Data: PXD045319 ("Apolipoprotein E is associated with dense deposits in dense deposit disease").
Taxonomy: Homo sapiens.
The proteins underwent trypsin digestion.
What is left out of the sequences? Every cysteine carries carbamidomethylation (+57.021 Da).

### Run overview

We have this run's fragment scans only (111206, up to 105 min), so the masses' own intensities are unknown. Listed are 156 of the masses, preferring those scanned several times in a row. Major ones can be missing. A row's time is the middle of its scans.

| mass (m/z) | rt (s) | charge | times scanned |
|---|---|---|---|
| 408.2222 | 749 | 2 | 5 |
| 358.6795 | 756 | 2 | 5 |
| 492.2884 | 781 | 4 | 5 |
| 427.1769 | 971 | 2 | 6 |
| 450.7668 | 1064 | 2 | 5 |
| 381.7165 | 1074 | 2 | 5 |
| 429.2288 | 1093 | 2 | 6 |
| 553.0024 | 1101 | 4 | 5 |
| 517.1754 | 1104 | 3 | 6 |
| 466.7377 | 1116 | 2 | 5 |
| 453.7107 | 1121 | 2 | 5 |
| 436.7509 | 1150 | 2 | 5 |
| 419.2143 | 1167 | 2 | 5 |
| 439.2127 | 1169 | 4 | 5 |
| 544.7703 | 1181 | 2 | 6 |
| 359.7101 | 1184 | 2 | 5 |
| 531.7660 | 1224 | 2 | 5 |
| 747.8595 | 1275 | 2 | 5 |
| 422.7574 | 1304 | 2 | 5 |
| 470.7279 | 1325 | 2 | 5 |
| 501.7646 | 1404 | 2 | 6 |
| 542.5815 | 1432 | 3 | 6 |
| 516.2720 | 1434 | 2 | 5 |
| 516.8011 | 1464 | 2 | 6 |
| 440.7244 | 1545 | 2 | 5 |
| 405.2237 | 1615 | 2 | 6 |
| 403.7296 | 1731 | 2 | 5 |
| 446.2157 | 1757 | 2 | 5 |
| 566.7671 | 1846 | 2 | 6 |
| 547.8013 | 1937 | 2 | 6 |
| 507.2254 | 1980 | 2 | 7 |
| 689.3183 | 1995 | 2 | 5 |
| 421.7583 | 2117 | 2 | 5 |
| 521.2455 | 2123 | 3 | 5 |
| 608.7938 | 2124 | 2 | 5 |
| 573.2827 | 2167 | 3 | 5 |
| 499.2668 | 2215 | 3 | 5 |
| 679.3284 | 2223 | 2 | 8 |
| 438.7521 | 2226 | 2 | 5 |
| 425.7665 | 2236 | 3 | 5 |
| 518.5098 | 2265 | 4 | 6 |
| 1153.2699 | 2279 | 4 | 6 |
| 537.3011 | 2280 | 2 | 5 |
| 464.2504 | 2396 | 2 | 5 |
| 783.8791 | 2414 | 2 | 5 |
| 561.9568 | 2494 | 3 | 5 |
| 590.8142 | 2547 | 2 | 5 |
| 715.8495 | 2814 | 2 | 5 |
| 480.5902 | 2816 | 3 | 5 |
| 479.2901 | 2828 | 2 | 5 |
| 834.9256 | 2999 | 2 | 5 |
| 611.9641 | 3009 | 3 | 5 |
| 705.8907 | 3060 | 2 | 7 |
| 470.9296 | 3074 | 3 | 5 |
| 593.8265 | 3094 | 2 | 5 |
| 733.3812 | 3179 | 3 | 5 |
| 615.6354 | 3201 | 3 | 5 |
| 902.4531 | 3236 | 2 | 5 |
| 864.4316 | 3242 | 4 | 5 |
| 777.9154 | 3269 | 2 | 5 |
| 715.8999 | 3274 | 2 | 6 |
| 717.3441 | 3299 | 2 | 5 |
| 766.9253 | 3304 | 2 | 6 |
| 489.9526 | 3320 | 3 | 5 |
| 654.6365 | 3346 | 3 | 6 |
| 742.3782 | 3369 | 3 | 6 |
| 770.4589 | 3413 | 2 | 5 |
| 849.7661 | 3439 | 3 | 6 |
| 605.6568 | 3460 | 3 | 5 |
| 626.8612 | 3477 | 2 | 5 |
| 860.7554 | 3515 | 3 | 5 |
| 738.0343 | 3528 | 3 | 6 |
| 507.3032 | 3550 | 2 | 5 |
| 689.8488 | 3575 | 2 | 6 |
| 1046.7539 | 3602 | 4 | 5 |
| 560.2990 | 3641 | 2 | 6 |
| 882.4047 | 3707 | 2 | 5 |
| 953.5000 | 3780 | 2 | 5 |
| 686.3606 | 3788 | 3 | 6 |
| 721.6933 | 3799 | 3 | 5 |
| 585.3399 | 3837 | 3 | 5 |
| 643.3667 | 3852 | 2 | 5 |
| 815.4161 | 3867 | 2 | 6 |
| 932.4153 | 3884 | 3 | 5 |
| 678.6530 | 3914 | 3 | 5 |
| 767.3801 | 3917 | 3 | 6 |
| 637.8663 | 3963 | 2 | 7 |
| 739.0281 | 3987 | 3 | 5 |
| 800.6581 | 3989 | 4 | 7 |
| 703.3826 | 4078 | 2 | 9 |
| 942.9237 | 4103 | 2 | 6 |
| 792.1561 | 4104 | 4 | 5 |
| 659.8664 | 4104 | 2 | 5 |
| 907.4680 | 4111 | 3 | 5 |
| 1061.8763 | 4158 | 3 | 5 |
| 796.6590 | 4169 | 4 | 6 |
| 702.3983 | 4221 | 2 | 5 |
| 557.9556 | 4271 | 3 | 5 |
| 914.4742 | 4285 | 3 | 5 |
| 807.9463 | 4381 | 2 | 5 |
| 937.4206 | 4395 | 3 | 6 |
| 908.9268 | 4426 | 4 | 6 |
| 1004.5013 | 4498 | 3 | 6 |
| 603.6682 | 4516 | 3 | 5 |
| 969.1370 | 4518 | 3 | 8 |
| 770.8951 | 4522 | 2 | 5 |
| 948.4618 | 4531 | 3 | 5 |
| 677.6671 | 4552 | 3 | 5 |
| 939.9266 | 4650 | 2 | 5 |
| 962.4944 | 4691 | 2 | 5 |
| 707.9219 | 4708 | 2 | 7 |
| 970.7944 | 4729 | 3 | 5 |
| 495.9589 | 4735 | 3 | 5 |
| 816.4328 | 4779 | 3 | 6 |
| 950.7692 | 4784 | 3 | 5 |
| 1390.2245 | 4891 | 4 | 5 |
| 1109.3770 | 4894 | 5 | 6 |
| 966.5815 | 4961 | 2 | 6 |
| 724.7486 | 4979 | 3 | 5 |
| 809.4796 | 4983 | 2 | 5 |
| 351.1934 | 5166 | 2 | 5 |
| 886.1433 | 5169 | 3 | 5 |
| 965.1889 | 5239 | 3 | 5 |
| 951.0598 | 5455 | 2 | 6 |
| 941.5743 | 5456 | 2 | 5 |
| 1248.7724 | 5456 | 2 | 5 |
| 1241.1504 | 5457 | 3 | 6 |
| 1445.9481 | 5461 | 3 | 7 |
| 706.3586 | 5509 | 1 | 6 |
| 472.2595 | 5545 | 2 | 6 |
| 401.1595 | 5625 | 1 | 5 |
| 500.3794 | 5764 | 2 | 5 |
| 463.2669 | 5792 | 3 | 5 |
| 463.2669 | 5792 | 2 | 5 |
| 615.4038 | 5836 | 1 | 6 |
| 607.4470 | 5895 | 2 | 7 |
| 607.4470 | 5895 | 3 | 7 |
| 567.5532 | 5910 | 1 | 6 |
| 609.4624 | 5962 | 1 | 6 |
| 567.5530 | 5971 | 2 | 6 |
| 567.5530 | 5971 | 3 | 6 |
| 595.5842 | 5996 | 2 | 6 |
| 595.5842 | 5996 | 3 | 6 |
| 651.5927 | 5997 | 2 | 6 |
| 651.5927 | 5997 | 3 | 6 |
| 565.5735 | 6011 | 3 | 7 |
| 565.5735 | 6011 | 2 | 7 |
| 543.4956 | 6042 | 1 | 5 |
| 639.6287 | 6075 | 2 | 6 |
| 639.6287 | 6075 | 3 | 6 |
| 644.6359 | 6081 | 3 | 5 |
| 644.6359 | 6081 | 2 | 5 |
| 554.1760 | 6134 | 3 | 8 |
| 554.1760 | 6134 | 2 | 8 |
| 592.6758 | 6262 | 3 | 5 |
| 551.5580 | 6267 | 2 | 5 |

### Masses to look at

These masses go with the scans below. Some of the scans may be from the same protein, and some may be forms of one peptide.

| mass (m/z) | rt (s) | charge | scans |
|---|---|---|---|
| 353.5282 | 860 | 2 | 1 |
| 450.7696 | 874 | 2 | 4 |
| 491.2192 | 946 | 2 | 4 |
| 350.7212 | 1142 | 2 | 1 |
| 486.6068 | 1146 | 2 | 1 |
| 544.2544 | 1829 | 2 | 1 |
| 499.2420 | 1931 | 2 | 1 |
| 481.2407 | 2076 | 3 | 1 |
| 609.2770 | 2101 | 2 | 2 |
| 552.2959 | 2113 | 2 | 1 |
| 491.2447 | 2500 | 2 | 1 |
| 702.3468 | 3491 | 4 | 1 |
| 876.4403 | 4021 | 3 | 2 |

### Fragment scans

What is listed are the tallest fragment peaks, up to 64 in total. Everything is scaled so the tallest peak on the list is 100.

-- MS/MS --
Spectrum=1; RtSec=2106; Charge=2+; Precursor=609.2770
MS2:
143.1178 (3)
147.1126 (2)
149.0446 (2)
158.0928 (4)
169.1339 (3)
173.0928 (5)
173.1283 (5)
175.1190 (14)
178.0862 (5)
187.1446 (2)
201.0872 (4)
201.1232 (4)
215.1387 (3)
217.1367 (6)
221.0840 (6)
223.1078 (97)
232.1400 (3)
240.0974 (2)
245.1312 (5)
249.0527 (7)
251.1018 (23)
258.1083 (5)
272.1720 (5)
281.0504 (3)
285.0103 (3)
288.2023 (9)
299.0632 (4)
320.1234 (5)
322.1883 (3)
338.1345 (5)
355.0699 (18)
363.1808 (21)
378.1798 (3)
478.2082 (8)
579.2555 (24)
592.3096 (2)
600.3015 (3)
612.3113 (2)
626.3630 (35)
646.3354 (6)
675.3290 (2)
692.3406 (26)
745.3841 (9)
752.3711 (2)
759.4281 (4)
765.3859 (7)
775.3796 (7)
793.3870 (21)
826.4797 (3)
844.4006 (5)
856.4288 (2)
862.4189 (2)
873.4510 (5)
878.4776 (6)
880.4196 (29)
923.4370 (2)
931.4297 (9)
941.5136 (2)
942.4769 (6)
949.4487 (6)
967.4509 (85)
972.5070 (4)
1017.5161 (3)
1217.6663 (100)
Candidate: SYSSTLTDMGR (near certain, 99%)
Fragment matches:
ion	m/z
y1	175.1190
y2	232.1400
y3	363.1808
y4	478.2082
y5	579.2555
y6	692.3406
y7	793.3870
y8	880.4196
y9	967.4509
b2	251.1018
b3	338.1345
y1-NH3	158.0928
y7-H2O	775.3796
y9-H2O	949.4487
b3-H2O	320.1234
a2	223.1078
int TL-CO	187.1446
int TL	215.1387

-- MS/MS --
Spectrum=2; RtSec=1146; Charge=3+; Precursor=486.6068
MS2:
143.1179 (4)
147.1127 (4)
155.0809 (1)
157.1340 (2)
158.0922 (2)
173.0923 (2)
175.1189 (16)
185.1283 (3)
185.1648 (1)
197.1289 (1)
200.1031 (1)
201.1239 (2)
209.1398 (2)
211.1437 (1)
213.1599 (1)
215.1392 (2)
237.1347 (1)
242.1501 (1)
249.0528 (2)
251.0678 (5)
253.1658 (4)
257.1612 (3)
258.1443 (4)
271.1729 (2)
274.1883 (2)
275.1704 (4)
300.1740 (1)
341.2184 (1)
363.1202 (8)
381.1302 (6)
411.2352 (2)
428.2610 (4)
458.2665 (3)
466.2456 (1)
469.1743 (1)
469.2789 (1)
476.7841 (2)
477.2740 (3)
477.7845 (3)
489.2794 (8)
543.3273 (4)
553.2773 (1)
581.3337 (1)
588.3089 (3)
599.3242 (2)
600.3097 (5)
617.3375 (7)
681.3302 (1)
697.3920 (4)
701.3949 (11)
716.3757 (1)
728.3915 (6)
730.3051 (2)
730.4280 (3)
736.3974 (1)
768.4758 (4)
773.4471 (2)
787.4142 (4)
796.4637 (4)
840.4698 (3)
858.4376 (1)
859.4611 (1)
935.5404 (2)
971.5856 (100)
Candidate: LK[Methyl]QQSELQSQVR (likely, 80%)
Fragment matches:
ion	m/z
y1	175.1189
y2	274.1883
y4	489.2794
y5	617.3375
y6	730.4280
y7	859.4611
b5++	300.1740
b6	728.3915
y1-NH3	158.0922
y2-NH3	257.1612
y5-H2O	599.3242
y5-NH3	600.3097
b5-H2O	581.3337

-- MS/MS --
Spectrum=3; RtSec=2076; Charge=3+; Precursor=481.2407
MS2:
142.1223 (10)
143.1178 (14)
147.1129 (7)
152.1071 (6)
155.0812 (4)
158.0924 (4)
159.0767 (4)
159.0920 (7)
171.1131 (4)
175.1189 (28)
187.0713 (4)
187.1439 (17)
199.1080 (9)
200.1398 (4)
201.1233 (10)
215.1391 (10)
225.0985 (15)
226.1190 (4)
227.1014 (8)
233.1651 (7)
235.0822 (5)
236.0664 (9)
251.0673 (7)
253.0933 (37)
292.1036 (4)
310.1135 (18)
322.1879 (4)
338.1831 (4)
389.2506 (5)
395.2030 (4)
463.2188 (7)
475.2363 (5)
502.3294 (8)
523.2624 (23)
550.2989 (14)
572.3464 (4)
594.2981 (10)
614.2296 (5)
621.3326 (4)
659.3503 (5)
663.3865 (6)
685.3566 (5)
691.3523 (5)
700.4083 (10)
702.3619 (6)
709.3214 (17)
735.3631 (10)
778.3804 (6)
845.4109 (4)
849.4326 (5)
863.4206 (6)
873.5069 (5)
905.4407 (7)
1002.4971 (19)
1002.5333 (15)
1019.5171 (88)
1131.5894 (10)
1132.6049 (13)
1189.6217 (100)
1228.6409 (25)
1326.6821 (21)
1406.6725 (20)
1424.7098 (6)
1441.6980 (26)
Candidate: DHGLPGYNAWRR (near certain, 99%)
Fragment matches:
ion	m/z
y1	175.1189
y8	1019.5171
y9	1132.6049
y10	1189.6217
y11	1326.6821
b2	253.0933
b3	310.1135
y1-NH3	158.0924
y5-NH3	685.3566
y7-NH3	905.4407
y8-NH3	1002.4971
b2-H2O	235.0822
b3-H2O	292.1036
a2	225.0985
precursor-H2O+++	475.2363
int GL-CO	143.1178
int PG	155.0812
int GL	171.1131
imm W	159.0920
Another precursor seems to contribute: IAHVELADAGQYR, 3+, precursor 481.58. Ions: b3 322.1879, y2 338.1831, y4 523.2624, b5 550.2989, y5 594.2981, b6 663.3865, y6 709.3214

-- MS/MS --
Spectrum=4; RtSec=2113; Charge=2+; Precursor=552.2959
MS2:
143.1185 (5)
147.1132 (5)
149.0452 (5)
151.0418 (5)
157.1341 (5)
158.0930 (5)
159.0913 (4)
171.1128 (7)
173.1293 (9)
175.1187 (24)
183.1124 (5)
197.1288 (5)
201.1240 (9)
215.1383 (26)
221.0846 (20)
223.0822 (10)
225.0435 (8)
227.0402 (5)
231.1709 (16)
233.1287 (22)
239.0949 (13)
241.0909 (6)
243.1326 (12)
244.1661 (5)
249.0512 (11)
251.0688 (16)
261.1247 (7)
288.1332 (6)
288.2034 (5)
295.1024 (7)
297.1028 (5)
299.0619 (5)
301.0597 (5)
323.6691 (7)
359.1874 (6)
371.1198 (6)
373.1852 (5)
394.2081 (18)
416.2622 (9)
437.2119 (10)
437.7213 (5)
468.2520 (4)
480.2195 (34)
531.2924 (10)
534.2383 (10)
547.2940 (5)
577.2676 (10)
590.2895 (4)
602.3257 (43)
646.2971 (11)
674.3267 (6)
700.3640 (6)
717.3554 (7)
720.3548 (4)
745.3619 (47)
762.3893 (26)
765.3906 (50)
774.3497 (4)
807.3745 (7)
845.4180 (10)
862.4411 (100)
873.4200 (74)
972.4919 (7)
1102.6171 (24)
Candidate: VGAHDPPAQVL (near certain, 99%)
Fragment matches:
ion	m/z
y2	231.1709
b5	480.2195
b6	577.2676
b7	674.3267
b8	745.3619
b8++	373.1852
b9	873.4200
b9++	437.2119
b10	972.4919
int PPAQ	394.2081

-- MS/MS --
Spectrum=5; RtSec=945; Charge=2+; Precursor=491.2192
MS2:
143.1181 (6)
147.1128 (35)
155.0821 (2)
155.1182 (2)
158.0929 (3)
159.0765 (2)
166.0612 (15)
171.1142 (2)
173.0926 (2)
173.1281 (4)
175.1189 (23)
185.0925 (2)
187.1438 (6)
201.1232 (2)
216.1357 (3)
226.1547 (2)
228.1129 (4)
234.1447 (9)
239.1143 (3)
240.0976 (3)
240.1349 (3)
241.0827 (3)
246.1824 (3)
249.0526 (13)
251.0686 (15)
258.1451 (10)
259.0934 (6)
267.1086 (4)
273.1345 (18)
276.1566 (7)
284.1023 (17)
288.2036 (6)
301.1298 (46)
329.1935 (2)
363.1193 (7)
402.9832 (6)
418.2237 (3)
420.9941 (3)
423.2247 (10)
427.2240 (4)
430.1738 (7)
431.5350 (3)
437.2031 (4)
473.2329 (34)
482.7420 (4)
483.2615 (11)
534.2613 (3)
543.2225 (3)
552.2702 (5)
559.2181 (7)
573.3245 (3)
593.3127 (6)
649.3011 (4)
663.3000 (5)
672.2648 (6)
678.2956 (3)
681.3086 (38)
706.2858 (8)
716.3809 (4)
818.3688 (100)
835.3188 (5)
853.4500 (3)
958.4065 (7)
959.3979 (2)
Candidate: YHEEFEK (near certain, 99%)
Fragment matches:
ion	m/z
y1	147.1128
y2	276.1566
y3	423.2247
y4	552.2702
y5	681.3086
y6	818.3688
b2	301.1298
b3	430.1738
b4	559.2181
b5	706.2858
b6	835.3188
y2-H2O	258.1451
y4-H2O	534.2613
y5-H2O	663.3000
a2	273.1345
int HE-CO	239.1143
int EE-H2O	241.0827
int EE	259.0934
int HE	267.1086
int HEEF	543.2225

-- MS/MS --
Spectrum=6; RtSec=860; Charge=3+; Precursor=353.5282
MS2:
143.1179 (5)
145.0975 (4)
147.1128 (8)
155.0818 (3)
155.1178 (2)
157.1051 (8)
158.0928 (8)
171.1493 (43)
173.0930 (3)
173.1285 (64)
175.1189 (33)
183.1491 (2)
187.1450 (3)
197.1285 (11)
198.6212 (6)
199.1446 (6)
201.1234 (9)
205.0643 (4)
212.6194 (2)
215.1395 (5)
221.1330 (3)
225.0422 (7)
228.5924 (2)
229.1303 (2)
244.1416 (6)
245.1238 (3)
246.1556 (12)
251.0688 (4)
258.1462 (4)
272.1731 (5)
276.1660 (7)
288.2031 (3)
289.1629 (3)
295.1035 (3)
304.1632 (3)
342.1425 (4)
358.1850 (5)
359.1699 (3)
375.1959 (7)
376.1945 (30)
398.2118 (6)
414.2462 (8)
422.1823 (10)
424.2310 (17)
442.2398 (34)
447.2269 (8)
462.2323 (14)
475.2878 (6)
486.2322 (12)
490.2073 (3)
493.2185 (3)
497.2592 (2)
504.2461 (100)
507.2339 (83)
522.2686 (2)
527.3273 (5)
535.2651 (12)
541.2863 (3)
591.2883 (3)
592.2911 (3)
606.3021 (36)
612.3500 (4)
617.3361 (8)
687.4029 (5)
Candidate: RSPTLGASNR (near certain, 99%)
Fragment matches:
ion	m/z
y1	175.1189
y2	289.1629
y3	376.1945
y4	447.2269
y5	504.2461
y6	617.3361
b2	244.1416
b4	442.2398
b6	612.3500
y1-NH3	158.0928
y3-H2O	358.1850
y3-NH3	359.1699
y5-H2O	486.2322
b4-H2O	424.2310
b4-H2O++	212.6194
a4	414.2462

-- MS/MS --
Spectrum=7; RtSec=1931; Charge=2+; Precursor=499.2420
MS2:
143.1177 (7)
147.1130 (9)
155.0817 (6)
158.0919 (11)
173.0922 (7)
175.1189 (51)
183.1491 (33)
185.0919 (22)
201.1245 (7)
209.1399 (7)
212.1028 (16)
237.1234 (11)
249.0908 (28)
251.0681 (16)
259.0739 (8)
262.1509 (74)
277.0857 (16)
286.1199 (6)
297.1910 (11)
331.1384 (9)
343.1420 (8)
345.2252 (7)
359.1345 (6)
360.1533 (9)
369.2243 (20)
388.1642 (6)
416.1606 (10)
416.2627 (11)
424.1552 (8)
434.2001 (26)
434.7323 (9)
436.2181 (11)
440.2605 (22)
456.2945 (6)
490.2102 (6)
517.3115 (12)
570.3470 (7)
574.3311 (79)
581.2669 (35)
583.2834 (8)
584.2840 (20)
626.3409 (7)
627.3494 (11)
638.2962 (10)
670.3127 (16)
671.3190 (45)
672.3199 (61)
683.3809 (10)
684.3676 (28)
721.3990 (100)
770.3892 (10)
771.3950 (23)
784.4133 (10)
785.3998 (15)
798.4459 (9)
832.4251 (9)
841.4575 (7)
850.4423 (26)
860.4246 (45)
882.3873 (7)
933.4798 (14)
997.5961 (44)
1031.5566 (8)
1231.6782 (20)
Candidate: M[Oxidation]EFGTAGLR (near certain, 99%)
Fragment matches:
ion	m/z
y1	175.1189
y3	345.2252
y4	416.2627
y5	517.3115
y6	574.3311
y7	721.3990
y8	850.4423
b2	277.0857
b3	424.1552
y1-NH3	158.0919
y8-H2O	832.4251
b2-H2O	259.0739
b3-CH4SO	360.1533
a2	249.0908
Another precursor seems to contribute: GGPISFSSSR, 2+, precursor 497.75. Ions: b3 212.1028, y2 262.1509, y4 436.2181, y5 583.2834, y6 670.3127

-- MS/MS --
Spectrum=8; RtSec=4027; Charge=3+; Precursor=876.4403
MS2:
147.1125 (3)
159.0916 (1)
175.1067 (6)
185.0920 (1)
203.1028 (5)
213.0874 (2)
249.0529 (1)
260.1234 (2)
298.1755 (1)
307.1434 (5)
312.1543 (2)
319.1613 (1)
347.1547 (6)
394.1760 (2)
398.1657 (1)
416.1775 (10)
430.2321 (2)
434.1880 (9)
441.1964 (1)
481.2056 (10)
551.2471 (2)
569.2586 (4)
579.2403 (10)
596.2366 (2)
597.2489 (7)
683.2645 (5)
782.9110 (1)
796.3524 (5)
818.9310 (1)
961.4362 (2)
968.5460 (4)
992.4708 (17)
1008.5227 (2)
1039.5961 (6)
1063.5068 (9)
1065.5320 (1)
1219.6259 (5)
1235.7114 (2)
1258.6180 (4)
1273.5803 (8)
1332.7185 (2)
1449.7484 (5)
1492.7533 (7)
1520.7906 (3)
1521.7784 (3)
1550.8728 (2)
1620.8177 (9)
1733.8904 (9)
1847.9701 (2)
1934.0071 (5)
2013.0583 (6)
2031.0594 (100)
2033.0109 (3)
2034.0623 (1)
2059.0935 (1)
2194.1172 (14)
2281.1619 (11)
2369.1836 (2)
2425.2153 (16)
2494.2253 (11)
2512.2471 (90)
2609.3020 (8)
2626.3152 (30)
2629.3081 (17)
Candidate: no peptide assigned

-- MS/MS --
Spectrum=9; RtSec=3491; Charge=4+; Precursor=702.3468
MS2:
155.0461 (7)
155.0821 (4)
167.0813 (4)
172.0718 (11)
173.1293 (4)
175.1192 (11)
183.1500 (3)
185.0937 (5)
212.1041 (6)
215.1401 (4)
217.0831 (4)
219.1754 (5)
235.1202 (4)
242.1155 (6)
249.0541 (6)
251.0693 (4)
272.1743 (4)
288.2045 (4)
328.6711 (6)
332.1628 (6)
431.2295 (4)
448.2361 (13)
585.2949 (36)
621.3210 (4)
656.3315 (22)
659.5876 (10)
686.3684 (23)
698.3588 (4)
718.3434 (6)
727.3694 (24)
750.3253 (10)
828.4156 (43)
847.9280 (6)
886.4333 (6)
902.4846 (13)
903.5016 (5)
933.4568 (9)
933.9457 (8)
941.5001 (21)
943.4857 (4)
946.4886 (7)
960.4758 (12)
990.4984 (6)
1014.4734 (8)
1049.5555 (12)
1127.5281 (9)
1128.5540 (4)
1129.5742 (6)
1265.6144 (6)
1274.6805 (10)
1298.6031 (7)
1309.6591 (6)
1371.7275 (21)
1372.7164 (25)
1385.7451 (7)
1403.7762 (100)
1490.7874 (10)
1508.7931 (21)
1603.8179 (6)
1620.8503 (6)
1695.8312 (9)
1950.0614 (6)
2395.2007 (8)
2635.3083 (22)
Candidate: GNPGSHFCGGTLIHPSFVLTAAHCLR (near certain, 99%)
Fragment matches:
ion	m/z
y1	175.1192
y2	288.2045
y3	448.2361
y4	585.2949
y5	656.3315
y5++	328.6711
y6	727.3694
y7	828.4156
y8	941.5001
y11	1274.6805
y12	1371.7275
y12++	686.3684
y13	1508.7931
y18	1950.0614
y24	2635.3083
y24++++	659.5876
b2	172.0718
b13	1298.6031
b14++	718.3434
b18++	933.4568
y13-H2O	1490.7874
y24-NH3++	1309.6591
b2-NH3	155.0461
int PG	155.0821
int PS-H2O	167.0813
int PS	185.0937
int NP	212.1041
int TL	215.1401
int HP	235.1202
int PGS	242.1155
int PSF	332.1628
int PSFV	431.2295

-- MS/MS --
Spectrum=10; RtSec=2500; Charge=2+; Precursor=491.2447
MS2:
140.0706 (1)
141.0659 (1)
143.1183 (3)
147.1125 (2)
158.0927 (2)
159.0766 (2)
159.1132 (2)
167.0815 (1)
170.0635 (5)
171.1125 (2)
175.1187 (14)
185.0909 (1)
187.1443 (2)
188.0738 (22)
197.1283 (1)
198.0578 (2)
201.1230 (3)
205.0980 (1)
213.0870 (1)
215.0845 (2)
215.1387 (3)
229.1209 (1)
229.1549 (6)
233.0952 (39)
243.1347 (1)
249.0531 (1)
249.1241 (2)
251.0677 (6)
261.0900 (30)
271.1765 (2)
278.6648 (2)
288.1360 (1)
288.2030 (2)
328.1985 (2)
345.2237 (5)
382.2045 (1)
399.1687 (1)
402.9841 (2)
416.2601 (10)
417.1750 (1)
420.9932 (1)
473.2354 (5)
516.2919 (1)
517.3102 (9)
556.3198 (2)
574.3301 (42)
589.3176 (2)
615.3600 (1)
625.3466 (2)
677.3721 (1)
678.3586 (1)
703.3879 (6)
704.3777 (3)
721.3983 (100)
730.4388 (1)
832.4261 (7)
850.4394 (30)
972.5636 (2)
Against scan 7, this peptide measures about 15.99 Da lighter. Shared peaks include that scan's y1, y3, y4, y5, y6, y7 and y8. Moved by the same mass: scan 7's b2 to 261.0900.
Candidate: MEFGTAGLR (near certain, 99%)
Fragment matches:
ion	m/z
y1	175.1187
y2	288.2030
y3	345.2237
y4	416.2601
y5	517.3102
y6	574.3301
y7	721.3983
y8	850.4394
b2	261.0900
y1-NH3	158.0927
y2-NH3	271.1765
y3-NH3	328.1985
y6-H2O	556.3198
y6-H2O++	278.6648
y7-H2O	703.3879
y7-NH3	704.3777
y8-H2O	832.4261
a2	233.0952
int GT-H2O	141.0659
int GL-CO	143.1183
int GT	159.0766
int GL	171.1125
int FG	205.0980

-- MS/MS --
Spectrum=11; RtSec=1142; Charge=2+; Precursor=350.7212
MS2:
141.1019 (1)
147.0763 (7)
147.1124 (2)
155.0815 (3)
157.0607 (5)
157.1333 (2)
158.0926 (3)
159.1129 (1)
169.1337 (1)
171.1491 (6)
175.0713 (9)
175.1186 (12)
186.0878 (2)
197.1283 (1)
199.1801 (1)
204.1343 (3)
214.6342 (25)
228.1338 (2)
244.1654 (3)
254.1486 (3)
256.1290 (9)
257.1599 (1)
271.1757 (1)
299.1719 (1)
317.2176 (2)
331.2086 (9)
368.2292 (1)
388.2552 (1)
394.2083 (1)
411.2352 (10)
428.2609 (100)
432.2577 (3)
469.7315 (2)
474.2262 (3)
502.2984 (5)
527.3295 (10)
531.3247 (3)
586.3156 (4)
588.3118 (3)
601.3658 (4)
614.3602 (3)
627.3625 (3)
Candidate: VVNALGK (very likely, 90%)
Fragment matches:
ion	m/z
y1	147.1124
y2	204.1343
y3	317.2176
y4	388.2552
y5	502.2984
y6	601.3658
a2	171.1491

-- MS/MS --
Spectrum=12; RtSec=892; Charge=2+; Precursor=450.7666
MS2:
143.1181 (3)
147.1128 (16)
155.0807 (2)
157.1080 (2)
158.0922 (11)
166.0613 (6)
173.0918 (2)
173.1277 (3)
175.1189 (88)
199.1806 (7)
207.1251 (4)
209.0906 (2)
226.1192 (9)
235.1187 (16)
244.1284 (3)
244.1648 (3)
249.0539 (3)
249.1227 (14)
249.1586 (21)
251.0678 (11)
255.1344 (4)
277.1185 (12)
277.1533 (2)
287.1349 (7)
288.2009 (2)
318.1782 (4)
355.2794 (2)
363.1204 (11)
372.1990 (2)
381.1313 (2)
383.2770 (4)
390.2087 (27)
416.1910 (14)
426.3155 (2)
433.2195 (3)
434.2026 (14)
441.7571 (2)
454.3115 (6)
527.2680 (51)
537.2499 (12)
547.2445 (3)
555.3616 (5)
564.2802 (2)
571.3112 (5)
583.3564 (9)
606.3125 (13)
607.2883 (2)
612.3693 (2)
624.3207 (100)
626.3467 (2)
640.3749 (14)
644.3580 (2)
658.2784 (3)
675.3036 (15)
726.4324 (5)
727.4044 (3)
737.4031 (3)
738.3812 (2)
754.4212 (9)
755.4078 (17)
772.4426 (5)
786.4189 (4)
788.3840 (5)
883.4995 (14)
Candidate: unidentified

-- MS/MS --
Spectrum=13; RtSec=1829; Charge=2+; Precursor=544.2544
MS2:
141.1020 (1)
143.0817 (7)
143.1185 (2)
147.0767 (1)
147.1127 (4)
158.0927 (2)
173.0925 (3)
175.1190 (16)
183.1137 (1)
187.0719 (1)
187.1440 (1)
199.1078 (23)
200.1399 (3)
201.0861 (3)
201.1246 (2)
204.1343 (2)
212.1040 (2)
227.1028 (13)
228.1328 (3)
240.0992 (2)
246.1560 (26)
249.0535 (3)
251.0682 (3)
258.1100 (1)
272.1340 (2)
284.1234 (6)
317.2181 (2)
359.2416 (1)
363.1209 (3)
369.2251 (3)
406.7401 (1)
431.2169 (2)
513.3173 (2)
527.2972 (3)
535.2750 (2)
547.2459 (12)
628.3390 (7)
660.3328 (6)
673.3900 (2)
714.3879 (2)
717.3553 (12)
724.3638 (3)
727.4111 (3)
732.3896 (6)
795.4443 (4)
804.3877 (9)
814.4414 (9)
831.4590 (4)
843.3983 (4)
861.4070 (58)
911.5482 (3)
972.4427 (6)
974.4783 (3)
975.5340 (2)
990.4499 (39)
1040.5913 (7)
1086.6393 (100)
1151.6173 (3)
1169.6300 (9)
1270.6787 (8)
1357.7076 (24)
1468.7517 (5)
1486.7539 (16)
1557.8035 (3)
Candidate: PEGSGLGEDAR (near certain, 99%)
Fragment matches:
ion	m/z
y1	175.1190
y2	246.1560
y5	547.2459
y6	660.3328
y7	717.3553
y8	804.3877
y9	861.4070
y10	990.4499
b2	227.1028
b3	284.1234
y1-NH3	158.0927
y9-H2O	843.3983
y10-H2O	972.4427
a2	199.1078
int EG	187.0719
int GLG	228.1328

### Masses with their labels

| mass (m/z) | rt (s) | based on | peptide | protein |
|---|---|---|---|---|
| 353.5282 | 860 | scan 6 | RSPTLGASNR | MPO |
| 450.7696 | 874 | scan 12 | unlabelled | - |
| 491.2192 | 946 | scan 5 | YHEEFEK | LASP1 |
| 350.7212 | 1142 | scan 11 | VVNALGK | SF3B1 (or a close relative) |
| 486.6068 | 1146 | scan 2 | LK[Methyl]QQSELQSQVR (uncertain) | LASP1, if the peptide is right |
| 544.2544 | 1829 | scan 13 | PEGSGLGEDAR | PGM2 |
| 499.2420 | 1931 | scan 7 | M[Oxidation]EFGTAGLR | PGM2 |
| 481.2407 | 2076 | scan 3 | DHGLPGYNAWRR | MPO (or a close relative) |
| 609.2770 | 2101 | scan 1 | SYSSTLTDMGR | SORBS2 |
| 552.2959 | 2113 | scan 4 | VGAHDPPAQVL | PRTN3 |
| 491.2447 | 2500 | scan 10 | MEFGTAGLR | PGM2 |
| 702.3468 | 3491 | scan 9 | GNPGSHFCGGTLIHPSFVLTAAHCLR | PRTN3 |
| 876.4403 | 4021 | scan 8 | unlabelled | - |

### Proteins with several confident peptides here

- Scans 3 and 6: 2 peptides of Myeloperoxidase (MPO, P05164). These scans cover residues 184-193 and 593-604 of its 745 residues. 1 of the peptides could also come from a close relative.
- Scans 4 and 9: 2 peptides of Myeloblastin (PRTN3, P24158). These scans cover residues 49-74 and 160-170 of its 256 residues.
- Scans 7, 10 and 13: 2 peptides of Phosphopentomutase (PGM2, Q96G03). These scans cover residues 4-14 and 55-63 of its 612 residues.